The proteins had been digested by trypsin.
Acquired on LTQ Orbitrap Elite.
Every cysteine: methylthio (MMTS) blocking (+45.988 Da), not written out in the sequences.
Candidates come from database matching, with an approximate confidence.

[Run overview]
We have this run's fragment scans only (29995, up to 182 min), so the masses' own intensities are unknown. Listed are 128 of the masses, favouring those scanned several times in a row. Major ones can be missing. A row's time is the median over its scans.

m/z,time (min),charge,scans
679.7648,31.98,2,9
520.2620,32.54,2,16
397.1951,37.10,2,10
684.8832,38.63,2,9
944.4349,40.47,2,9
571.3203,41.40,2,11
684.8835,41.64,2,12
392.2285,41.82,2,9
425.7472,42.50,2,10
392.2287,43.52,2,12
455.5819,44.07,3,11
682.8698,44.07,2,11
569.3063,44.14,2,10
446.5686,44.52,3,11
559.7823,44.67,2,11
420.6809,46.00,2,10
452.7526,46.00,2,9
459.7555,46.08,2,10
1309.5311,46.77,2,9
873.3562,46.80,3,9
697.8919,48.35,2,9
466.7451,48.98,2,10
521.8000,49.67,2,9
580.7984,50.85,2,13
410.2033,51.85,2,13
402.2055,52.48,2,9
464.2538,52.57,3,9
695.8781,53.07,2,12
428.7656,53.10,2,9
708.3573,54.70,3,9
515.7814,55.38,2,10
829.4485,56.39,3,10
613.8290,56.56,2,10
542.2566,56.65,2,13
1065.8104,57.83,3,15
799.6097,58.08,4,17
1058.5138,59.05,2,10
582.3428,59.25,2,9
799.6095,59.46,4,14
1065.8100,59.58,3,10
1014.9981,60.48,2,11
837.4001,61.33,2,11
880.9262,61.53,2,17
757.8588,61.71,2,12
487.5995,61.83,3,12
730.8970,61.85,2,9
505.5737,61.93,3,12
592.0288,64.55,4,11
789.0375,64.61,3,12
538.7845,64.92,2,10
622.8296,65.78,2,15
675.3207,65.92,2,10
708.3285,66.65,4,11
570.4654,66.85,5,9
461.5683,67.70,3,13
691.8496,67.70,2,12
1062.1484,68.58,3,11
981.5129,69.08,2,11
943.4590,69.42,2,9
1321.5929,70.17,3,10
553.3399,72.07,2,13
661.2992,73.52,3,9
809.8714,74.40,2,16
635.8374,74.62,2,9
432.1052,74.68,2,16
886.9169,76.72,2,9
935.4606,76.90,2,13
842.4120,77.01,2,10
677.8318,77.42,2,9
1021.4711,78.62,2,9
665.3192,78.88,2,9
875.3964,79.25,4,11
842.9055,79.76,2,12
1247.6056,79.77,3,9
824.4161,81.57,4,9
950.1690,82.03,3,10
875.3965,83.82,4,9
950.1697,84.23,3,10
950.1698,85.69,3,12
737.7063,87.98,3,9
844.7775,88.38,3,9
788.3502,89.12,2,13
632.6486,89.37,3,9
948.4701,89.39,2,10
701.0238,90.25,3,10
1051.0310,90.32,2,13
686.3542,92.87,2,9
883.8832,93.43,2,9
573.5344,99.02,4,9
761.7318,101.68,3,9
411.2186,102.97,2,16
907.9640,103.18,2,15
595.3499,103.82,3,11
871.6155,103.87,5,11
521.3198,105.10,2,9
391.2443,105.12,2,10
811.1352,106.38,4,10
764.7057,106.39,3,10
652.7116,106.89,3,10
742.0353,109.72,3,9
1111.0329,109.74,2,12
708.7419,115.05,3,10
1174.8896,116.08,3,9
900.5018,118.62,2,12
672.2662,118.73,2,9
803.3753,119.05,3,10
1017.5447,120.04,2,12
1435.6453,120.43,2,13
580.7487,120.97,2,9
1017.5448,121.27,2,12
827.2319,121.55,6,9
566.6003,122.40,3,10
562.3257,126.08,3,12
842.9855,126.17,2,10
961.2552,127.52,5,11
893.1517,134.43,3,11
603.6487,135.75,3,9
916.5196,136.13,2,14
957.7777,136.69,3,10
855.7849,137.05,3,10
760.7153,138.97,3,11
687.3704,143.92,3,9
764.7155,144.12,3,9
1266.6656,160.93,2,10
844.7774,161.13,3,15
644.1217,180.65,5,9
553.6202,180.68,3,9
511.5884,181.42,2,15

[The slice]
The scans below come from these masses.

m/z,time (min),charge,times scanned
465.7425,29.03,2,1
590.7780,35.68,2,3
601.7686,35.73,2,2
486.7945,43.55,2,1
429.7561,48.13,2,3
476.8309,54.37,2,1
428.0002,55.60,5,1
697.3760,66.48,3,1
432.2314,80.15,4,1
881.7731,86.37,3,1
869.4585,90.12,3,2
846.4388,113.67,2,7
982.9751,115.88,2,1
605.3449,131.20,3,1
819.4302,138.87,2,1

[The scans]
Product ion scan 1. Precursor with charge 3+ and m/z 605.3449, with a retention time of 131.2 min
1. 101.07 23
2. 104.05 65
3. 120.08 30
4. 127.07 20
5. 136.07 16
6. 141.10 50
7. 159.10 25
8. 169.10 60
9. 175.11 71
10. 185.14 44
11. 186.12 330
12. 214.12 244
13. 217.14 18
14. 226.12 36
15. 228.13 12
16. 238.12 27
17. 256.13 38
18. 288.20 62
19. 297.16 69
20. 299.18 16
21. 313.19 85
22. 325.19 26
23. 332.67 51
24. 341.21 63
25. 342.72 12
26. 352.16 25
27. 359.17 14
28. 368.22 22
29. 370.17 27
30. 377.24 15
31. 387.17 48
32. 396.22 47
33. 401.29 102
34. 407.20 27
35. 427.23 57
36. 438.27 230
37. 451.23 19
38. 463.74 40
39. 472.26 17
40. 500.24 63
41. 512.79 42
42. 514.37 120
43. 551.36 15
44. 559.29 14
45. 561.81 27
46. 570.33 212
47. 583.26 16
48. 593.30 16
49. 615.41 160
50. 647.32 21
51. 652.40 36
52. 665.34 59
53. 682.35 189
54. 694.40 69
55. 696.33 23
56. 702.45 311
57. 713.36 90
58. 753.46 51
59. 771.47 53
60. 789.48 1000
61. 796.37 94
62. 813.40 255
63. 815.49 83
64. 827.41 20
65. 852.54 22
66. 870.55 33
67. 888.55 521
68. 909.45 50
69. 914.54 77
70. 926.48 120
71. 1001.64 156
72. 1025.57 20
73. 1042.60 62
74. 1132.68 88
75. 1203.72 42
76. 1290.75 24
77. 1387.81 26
Assignment: NVVNPSAMLVSSTLLLR
Match confidence: firm, 99%
Annotated peaks:
- y7+, 789.48
- y8+, 888.55
- a2+, 186.12
- y6+, 702.45
- b8+, 813.40
- b2+, 214.12
- b7+, 682.35
- y5+, 615.41
- y9+, 1001.64
- y4+, 514.37
- b9+, 926.48
- y3+, 401.29
- b8-NH3+, 796.37
- y10+, 1132.68
- b3+, 313.19
- y13++, 694.40
- imm(M), 104.05
- y2+, 288.20
- b4+, 427.23
- y7-H2O+, 771.47
- b9-NH3+, 909.45
- int(PSAM), 387.17
- y11+, 1203.72
- int(PSA), 256.13
- y8-H2O+, 870.55
- int(NPSA), 370.17
- int(PSA-H2O), 238.12
- y13+, 1387.81
- y12+, 1290.75
- y6-H2O++, 342.72
Apparently also in the isolation window: APQVYTIPPPK (2+, m/z 605.85): b2+ 169.10, b3+ 297.16, b4+ 396.22, y4+ 438.27, y5+ 551.36, b5+ 559.29, y6+ 652.40, y8+ 914.54, y9+ 1042.60

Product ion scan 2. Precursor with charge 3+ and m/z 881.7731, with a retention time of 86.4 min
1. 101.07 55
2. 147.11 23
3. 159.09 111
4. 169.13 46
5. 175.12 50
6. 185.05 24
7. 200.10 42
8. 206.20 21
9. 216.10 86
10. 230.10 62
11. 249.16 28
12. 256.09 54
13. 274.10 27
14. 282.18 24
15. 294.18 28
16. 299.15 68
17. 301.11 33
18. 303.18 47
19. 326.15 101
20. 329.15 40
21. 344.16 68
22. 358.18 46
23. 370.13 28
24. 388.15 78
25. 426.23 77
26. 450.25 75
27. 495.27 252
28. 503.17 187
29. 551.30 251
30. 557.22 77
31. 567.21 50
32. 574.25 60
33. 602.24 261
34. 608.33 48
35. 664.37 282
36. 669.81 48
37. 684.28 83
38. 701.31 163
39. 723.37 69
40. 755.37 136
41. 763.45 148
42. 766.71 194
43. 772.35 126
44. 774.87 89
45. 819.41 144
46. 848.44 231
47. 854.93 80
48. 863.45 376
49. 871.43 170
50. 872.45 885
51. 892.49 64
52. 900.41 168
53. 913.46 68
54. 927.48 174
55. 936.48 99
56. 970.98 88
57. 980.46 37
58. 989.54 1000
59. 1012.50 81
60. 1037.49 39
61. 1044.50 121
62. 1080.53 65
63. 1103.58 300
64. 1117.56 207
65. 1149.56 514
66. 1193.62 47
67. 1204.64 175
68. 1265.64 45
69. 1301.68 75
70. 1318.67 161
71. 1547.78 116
Assignment: DSANDVVAQPVTQNTNPEVITFQR
Match confidence: firm, 99%
Annotated peaks:
- y8+, 989.54
- y15++, 872.45
- y15-H2O++, 863.45
- y9+, 1103.58
- y5+, 664.37
- b6+, 602.24
- y8++, 495.27
- y4+, 551.30
- b5+, 503.17
- y10+, 1204.64
- y16-H2O++, 927.48
- b9+, 900.41
- b7+, 701.31
- y11+, 1318.67
- y6+, 763.45
- b8+, 772.35
- y13+, 1547.78
- y16++, 936.48
- int(NT), 216.10
- b7-NH3+, 684.28
- b4+, 388.15
- int(QPVT), 426.23
- y3+, 450.25
- int(TQN), 344.16
- y7+, 892.49
- a6+, 574.25
- b3-H2O+, 256.09
- y1+, 175.12
- y2+, 303.18
- int(AQ), 200.10
- int(NDV), 329.15
- b4-H2O+, 370.13
- b3+, 274.10

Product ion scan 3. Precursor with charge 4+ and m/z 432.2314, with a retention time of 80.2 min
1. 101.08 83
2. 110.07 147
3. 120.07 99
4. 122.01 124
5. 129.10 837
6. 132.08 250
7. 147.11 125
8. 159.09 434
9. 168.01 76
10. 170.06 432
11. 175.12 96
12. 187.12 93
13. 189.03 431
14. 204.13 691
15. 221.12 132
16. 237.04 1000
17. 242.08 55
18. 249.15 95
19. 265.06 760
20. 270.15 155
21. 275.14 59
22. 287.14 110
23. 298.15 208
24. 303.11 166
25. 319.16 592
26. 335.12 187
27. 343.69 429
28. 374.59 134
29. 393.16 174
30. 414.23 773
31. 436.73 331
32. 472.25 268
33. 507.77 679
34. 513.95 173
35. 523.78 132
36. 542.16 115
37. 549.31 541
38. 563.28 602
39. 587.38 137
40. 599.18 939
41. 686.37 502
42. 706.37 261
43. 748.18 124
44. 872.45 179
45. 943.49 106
Assignment: WKPTAQAAWHNIFR
Match confidence: firm, 99%
Annotated peaks:
- y8++, 507.77
- y9-NH3++, 563.28
- y4+, 549.31
- y5+, 686.37
- imm(W), 159.09
- y5++, 343.69
- y6++, 436.73
- y7++, 472.25
- y12++, 706.37
- b2-NH3+, 298.15
- y6+, 872.45
- y13+++, 513.95
- imm(H), 110.07
- y7+, 943.49
- y1+, 175.12

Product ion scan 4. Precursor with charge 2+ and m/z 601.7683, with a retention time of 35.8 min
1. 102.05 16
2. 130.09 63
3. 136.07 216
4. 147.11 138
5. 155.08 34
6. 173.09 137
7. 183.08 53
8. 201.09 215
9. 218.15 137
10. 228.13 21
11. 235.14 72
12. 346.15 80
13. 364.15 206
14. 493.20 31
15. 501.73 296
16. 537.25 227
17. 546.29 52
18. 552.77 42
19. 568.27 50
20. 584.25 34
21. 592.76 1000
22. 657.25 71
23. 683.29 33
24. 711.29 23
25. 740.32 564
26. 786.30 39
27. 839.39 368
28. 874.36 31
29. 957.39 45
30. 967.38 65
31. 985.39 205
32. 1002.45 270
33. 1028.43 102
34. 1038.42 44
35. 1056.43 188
Assignment: EAYVGDEAQAK with a sodium ion in place of a proton (+21.982 Da); the site is not settled
Match confidence: good, 90%
Annotated peaks:
- precursor-H2O++, 592.76
- y7+, 740.32
- y8+, 839.39
- y9++, 501.73
- y9+, 1002.45
- y10++, 537.25
- imm(Y), 136.07
- b2+, 201.09
- b3+, 364.15
- b9+, 985.39
- b10+, 1056.43
- y1+, 147.11
- a2+, 173.09
- y2+, 218.15
- a10+, 1028.43
- b6+, 657.25
- b9-H2O+, 967.38
- y1-NH3+, 130.09
- b2-H2O+, 183.08
- y5+, 546.29
- a9+, 957.39
- b10-H2O+, 1038.42
- b7+, 786.30
- y6+, 683.29

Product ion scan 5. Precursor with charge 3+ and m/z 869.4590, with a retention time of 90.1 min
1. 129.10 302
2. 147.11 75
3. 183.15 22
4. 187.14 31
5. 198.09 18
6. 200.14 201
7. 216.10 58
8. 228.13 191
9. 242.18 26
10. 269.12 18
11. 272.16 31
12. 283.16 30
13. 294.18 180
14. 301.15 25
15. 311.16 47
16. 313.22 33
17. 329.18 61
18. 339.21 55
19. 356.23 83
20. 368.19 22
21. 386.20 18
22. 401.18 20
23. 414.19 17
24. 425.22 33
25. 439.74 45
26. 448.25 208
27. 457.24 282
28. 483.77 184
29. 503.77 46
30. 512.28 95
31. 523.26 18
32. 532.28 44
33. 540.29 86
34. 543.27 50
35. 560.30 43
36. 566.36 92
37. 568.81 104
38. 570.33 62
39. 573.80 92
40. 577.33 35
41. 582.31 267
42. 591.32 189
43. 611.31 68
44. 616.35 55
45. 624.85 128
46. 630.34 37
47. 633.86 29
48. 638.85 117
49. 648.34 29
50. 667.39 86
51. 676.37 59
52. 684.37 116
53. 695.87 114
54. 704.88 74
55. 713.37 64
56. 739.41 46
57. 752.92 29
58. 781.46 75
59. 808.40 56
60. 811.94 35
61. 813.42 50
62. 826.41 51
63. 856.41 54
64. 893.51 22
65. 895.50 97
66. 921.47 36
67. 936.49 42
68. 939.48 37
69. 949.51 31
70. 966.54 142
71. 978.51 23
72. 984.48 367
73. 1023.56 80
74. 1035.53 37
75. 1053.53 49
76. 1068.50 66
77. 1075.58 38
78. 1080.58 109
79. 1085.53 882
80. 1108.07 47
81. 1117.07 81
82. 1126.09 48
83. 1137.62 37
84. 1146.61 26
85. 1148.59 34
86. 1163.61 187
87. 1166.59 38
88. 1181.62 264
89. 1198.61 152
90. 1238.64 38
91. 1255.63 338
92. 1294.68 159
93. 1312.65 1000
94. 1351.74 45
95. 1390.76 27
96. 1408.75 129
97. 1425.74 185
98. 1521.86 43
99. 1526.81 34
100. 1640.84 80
Assignment: no confident match

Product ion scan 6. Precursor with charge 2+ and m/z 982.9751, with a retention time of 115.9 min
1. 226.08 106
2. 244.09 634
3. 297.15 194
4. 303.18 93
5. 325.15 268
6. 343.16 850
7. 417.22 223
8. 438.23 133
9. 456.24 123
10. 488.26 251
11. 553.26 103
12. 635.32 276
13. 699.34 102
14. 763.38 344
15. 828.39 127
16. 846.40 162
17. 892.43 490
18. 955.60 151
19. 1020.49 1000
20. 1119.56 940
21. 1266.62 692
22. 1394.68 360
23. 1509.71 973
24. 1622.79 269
Assignment: ENVIDQFVQEQFANQR
Match confidence: firm, 99%
Annotated peaks:
- y8+, 1020.49
- y12+, 1509.71
- y9+, 1119.56
- b3+, 343.16
- y10+, 1266.62
- b2+, 244.09
- y7+, 892.43
- y11+, 1394.68
- y6+, 763.38
- y5+, 635.32
- y13+, 1622.79
- b3-H2O+, 325.15
- y4+, 488.26
- y3+, 417.22
- b7+, 846.40
- b4-H2O+, 438.23
- b7-H2O+, 828.39
- b4+, 456.24
- b2-H2O+, 226.08
- b5-H2O+, 553.26
- b6+, 699.34
- y2+, 303.18

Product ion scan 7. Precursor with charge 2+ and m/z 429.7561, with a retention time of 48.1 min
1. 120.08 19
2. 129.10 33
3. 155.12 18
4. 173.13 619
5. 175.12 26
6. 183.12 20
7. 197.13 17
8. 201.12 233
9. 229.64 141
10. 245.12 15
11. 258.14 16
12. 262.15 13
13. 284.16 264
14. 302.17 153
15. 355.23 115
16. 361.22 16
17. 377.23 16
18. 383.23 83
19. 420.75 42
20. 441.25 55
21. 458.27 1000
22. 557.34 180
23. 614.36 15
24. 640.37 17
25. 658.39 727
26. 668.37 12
Assignment: SLTVPVSR
Match confidence: firm, 99%
Annotated peaks:
- y4+, 458.27
- y6+, 658.39
- a2+, 173.13
- b3-H2O+, 284.16
- b2+, 201.12
- y5+, 557.34
- b3+, 302.17
- y4++, 229.64
- b4-H2O+, 383.23
- y4-NH3+, 441.25
- precursor-H2O++, 420.75
- y1+, 175.12
- b2-H2O+, 183.12
- int(VP), 197.13
- y6-H2O+, 640.37
- y7-H2O++, 377.23
- y3+, 361.22
- y2-NH3+, 245.12
- y2+, 262.15

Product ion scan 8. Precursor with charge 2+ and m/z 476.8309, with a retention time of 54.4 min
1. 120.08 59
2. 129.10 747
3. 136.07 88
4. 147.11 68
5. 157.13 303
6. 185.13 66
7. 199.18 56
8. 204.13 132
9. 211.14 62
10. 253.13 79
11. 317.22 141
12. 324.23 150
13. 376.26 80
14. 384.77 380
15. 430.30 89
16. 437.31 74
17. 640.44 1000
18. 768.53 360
Assignment: AIKPIILGK
Match confidence: fair, 75%
Next best: AIKPIIIGK (speculative, 25%)
The I/L forms fit the peaks equally well.
Annotated peaks, taking the likeliest candidate:
- y6+, 640.44
- y1-H2O+, 129.10
- y7++, 384.77
- y7+, 768.53
- a2+, 157.13
- int(PII), 324.23
- y3+, 317.22
- y2+, 204.13
- y4+, 430.30
- y7-NH3++, 376.26
- int(PIIL), 437.31
- y1+, 147.11
- b2+, 185.13
- int(PI), 211.14

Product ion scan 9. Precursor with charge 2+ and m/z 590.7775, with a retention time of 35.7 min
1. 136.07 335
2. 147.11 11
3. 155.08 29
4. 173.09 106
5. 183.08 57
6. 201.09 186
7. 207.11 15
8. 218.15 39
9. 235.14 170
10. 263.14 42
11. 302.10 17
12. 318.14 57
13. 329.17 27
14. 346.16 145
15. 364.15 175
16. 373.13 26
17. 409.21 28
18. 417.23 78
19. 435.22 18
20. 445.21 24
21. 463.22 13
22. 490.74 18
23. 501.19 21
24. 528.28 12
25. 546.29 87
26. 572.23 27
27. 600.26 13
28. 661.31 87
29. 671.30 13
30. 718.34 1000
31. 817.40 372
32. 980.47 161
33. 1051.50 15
Relative to scan 4, the neutral mass is about 21.98 Da lighter. The peaks in common include that scan's b2+, b3+, y1+, y2+ and y5+. Moved by the same mass, divided by the ion's charge: that scan's y6+ to 661.31, y7+ to 718.34, y8+ to 817.40, y9+ to 980.47, y9++ to 490.74.
Assignment: EAYVGDEAQAK
Match confidence: firm, 99%
Annotated peaks:
- y7+, 718.34
- y8+, 817.40
- imm(Y), 136.07
- b2+, 201.09
- b3+, 364.15
- y9+, 980.47
- a2+, 173.09
- y5+, 546.29
- y6+, 661.31
- b2-H2O+, 183.08
- int(YV), 263.14
- y2+, 218.15
- y8++, 409.21
- int(GDEA), 373.13
- b4-H2O+, 445.21
- y9++, 490.74
- a4+, 435.22
- int(GDE), 302.10
- y10+, 1051.50
- b4+, 463.22
- y5-H2O+, 528.28
- y1+, 147.11

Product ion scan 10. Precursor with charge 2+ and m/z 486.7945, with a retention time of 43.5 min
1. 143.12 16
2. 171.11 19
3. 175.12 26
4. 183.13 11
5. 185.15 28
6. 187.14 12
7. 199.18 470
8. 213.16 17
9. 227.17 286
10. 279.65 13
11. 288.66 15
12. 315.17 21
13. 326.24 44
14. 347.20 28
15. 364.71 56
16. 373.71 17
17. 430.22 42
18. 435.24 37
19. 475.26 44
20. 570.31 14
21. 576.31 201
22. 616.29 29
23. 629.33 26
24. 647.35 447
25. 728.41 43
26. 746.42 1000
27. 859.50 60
Assignment: LIVATQTAR
Match confidence: firm, 99%
Annotated peaks:
- y7+, 746.42
- a2+, 199.18
- y6+, 647.35
- b2+, 227.17
- y5+, 576.31
- y8+, 859.50
- y7-H2O++, 364.71
- y4+, 475.26
- b3+, 326.24
- y7-H2O+, 728.41
- y3+, 347.20
- y1+, 175.12
- y6-H2O+, 629.33
- y6-H2O++, 315.17
- int(VA), 171.11
- int(IV), 213.16
- y7++, 373.71
- int(VA-CO), 143.12
- y5++, 288.66
- y5-H2O++, 279.65

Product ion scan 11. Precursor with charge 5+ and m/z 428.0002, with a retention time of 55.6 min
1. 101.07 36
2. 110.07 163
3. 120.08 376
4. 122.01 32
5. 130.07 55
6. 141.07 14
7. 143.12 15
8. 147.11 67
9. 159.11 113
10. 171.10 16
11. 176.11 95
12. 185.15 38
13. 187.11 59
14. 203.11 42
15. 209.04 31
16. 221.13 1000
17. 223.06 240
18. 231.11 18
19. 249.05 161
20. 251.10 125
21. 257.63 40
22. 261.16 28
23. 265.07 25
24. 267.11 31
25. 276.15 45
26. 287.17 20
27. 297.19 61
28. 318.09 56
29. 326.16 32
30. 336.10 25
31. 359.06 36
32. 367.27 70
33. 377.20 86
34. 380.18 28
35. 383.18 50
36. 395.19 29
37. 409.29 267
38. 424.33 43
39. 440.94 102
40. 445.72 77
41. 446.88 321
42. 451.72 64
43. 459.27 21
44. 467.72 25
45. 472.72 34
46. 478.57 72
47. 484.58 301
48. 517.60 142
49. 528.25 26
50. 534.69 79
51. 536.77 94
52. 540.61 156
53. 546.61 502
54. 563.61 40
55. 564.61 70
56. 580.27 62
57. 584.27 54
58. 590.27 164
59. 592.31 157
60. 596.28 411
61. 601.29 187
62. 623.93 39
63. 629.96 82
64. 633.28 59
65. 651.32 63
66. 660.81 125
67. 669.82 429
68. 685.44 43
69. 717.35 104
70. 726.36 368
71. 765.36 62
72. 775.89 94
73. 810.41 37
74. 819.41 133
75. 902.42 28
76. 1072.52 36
Assignment: TFTCSVLHEGLHNHHTEK
Match confidence: firm, 99%
Annotated peaks:
- a2+, 221.13
- y14+++, 546.61
- y11++, 669.82
- y15+++, 596.28
- imm(F), 120.08
- y12++, 726.36
- y11+++, 446.88
- y12+++, 484.58
- y10++, 601.29
- imm(H), 110.07
- y13+++, 517.60
- y14++, 819.41
- y11-H2O++, 660.81
- int(SV-CO), 159.11
- y12-H2O++, 717.35
- y9++, 536.77
- y13++, 775.89
- y3+, 377.20
- y16+++, 629.96
- y1+, 147.11
- y7++, 451.72
- y5+, 651.32
- y6+, 765.36
- int(SV), 187.11
- int(CSV-H2O), 318.09
- y6++, 383.18
- y2+, 276.15
- y4++, 257.63
- y14-H2O++, 810.41
- y9+, 1072.52
- y5++, 326.16
- int(HE), 267.11
- y7+, 902.42
- y9-NH3++, 528.25
- int(CSV), 336.10
- b2-H2O+, 231.11

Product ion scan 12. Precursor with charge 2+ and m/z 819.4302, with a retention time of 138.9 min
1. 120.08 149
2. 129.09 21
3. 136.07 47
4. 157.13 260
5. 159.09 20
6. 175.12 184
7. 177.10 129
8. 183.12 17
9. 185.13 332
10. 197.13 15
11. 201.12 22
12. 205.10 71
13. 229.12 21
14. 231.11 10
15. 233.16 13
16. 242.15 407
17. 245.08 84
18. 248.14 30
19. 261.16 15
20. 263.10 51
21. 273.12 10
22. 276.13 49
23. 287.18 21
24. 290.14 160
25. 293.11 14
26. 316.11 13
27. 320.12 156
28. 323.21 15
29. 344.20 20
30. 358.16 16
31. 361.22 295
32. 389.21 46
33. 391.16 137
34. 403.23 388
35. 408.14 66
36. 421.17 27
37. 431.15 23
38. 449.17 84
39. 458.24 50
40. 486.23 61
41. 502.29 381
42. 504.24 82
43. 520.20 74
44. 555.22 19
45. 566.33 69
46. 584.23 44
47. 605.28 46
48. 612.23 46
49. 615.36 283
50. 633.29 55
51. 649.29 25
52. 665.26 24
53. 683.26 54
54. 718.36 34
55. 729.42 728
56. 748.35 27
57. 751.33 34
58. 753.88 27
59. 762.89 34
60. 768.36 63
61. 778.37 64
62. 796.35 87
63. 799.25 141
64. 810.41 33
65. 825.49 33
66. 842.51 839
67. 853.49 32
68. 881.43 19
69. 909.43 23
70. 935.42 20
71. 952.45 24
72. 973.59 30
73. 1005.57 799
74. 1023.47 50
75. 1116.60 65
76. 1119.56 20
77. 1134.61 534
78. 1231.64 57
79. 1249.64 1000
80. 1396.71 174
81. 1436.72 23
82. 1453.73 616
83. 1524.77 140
Assignment: LAGFDEYLNLVLDR
Match confidence: firm, 99%
Annotated peaks:
- y10+, 1249.64
- y7+, 842.51
- y8+, 1005.57
- y6+, 729.42
- y12+, 1453.73
- y9+, 1134.61
- b3+, 242.15
- y3+, 403.23
- y4+, 502.29
- b2+, 185.13
- a4+, 361.22
- a2+, 157.13
- y1+, 175.12
- y11+, 1396.71
- y2+, 290.14
- int(GFD), 320.12
- imm(F), 120.08
- y13+, 1524.77
- int(AGFD), 391.16
- int(GF-CO), 177.10
- b7+, 796.35
- int(DE), 245.08
- int(GFDE), 449.17
- b5+, 504.24
- int(GF), 205.10
- int(DEY), 408.14
- y9-H2O+, 1116.60
- a7+, 768.36
- b5-H2O+, 486.23
- y10-H2O+, 1231.64
- b6+, 633.29
- int(FD), 263.10
- b9+, 1023.47
- int(AGF), 276.13
- imm(Y), 136.07
- b4+, 389.21
- y12-H2O++, 718.36
- y13++, 762.89
- precursor-H2O++, 810.41
- y7-NH3+, 825.49
- y13-H2O++, 753.88
- b8+, 909.43
- y12-NH3+, 1436.72
- int(LD-CO), 201.12
- int(LD), 229.12
- int(EY), 293.11
- y2-NH3+, 273.12

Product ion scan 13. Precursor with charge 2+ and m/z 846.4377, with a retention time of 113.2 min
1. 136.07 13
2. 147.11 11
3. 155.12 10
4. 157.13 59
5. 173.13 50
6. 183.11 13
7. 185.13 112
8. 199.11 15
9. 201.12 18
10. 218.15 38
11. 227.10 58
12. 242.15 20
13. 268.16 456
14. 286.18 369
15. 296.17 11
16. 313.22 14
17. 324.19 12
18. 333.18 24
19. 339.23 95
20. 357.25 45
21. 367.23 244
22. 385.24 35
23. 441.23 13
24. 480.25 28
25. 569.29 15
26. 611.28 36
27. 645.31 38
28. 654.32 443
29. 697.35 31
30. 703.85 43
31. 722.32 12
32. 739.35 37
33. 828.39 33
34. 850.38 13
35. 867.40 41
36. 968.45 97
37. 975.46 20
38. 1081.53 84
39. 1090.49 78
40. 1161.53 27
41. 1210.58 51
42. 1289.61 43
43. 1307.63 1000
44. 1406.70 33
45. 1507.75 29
Assignment: ALTVPELTQQMFDAK
Match confidence: firm, 99%
Annotated peaks:
- y11+, 1307.63
- b3-H2O+, 268.16
- y11++, 654.32
- b3+, 286.18
- b4-H2O+, 367.23
- b2+, 185.13
- y8+, 968.45
- y9+, 1081.53
- a2+, 157.13
- int(PE), 227.10
- y10+, 1210.58
- a4+, 357.25
- y12++, 703.85
- y11-H2O+, 1289.61
- y7+, 867.40
- y2+, 218.15
- y11-H2O++, 645.31
- y6+, 739.35
- y5+, 611.28
- b4+, 385.24
- y12+, 1406.70
- int(PELTQQ), 697.35
- y13+, 1507.75
- y4+, 480.25
- y3+, 333.18
- y2-NH3+, 201.12
- int(PE-CO), 199.11
- int(PELTQ), 569.29
- y7-NH3+, 850.38
- int(PELT), 441.23
- y6-NH3+, 722.32
- y1+, 147.11

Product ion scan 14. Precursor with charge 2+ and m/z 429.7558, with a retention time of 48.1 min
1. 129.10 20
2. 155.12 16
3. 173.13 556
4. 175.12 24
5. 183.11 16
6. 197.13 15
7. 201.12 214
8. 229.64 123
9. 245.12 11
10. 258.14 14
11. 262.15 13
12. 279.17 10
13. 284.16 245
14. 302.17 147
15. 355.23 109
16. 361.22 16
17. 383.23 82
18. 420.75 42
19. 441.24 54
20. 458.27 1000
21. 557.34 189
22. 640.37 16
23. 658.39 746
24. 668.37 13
The same precursor as scan 7 and at about the same time. Recurring here: that scan's b3+, y1+, y2+, y3+, y4+, y4++, y5+ and y6+.
Assignment: SLTVPVSR
Match confidence: firm, 99%
Annotated peaks:
- y4+, 458.27
- y6+, 658.39
- a2+, 173.13
- b3-H2O+, 284.16
- b2+, 201.12
- y5+, 557.34
- b3+, 302.17
- y4++, 229.64
- b4-H2O+, 383.23
- y4-NH3+, 441.24
- precursor-H2O++, 420.75
- y1+, 175.12
- y3+, 361.22
- b2-H2O+, 183.11
- int(VP), 197.13
- y2+, 262.15
- y2-NH3+, 245.12
- y5++, 279.17

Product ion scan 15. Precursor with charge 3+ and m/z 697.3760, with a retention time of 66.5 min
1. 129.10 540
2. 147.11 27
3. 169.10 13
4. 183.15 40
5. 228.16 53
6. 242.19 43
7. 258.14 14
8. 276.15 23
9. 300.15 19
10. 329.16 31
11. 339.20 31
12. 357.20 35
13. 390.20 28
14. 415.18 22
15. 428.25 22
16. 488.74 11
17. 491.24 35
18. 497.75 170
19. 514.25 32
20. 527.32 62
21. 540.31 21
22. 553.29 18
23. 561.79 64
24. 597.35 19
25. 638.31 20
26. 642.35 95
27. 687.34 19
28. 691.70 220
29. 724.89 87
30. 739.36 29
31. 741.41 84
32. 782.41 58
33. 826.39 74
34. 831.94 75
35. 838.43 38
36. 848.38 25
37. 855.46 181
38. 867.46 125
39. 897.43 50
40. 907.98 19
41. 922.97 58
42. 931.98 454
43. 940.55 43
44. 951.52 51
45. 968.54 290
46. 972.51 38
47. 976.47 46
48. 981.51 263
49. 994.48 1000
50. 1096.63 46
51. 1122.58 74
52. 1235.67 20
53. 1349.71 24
Assignment: KVEAVDVNLKPASTFTNEK
Match confidence: firm, 99%
Annotated peaks:
- y9+, 994.48
- y1-H2O+, 129.10
- y17++, 931.98
- b9+, 968.54
- y18++, 981.51
- precursor-NH3+++, 691.70
- b8+, 855.46
- y9++, 497.75
- y16++, 867.46
- b6+, 642.35
- y13++, 724.89
- b7+, 741.41
- y15++, 831.94
- y7+, 826.39
- y10+, 1122.58
- y10++, 561.79
- b5+, 527.32
- y17-H2O++, 922.97
- y14++, 782.41
- b9-NH3+, 951.52
- y8+, 897.43
- y9-H2O+, 976.47
- b10+, 1096.63
- a9+, 940.55
- int(LK), 242.19
- b8-NH3+, 838.43
- b18++, 972.51
- y4+, 491.24
- b3-H2O+, 339.20
- y6+, 739.36
- y3+, 390.20
- y1+, 147.11
- y12+, 1349.71
- y2+, 276.15
- int(EAVD), 415.18
- b4+, 428.25
- b10-NH3++, 540.31
- y5+, 638.31
- y11+, 1235.67
- int(VEA), 300.15
- b11++, 597.35
- b17++, 907.98
- y2-H2O+, 258.14
- int(PA), 169.10
- y9-H2O++, 488.74

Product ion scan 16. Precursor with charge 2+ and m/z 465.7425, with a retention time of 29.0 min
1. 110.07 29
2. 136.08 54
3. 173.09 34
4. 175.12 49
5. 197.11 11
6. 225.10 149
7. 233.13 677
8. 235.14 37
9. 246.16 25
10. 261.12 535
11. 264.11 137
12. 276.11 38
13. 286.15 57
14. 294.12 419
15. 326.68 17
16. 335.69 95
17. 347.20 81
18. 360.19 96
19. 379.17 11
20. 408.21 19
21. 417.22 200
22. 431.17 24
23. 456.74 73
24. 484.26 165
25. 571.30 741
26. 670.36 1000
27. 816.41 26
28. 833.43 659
Assignment: PYVSHTAR
Match confidence: firm, 99%
Annotated peaks:
- y6+, 670.36
- y5+, 571.30
- a2+, 233.13
- y7+, 833.43
- b2+, 261.12
- y7++, 417.22
- y4+, 484.26
- int(SH), 225.10
- b3+, 360.19
- y6++, 335.69
- y3+, 347.20
- precursor-H2O++, 456.74
- y5++, 286.15
- imm(Y), 136.08
- y1+, 175.12
- int(TA), 173.09
- imm(H), 110.07
- y7-NH3+, 816.41
- y2+, 246.16
- y7-H2O++, 408.21
- y6-H2O++, 326.68

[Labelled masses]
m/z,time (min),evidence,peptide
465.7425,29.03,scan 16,PYVSHTAR
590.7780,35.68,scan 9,EAYVGDEAQAK
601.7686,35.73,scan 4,EAYVGDEAQAK with a sodium ion in place of a proton (+21.982 Da) (unlocalised)
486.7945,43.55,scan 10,LIVATQTAR
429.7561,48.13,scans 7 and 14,SLTVPVSR
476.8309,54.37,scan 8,AIKPIILGK (I or L uncertain)
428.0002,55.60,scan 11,TFTCSVLHEGLHNHHTEK
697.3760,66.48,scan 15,KVEAVDVNLKPASTFTNEK
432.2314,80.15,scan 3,WKPTAQAAWHNIFR
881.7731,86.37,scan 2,DSANDVVAQPVTQNTNPEVITFQR
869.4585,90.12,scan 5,unknown
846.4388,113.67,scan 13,ALTVPELTQQMFDAK
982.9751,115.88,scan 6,ENVIDQFVQEQFANQR
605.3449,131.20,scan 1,NVVNPSAMLVSSTLLLR
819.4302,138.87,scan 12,LAGFDEYLNLVLDR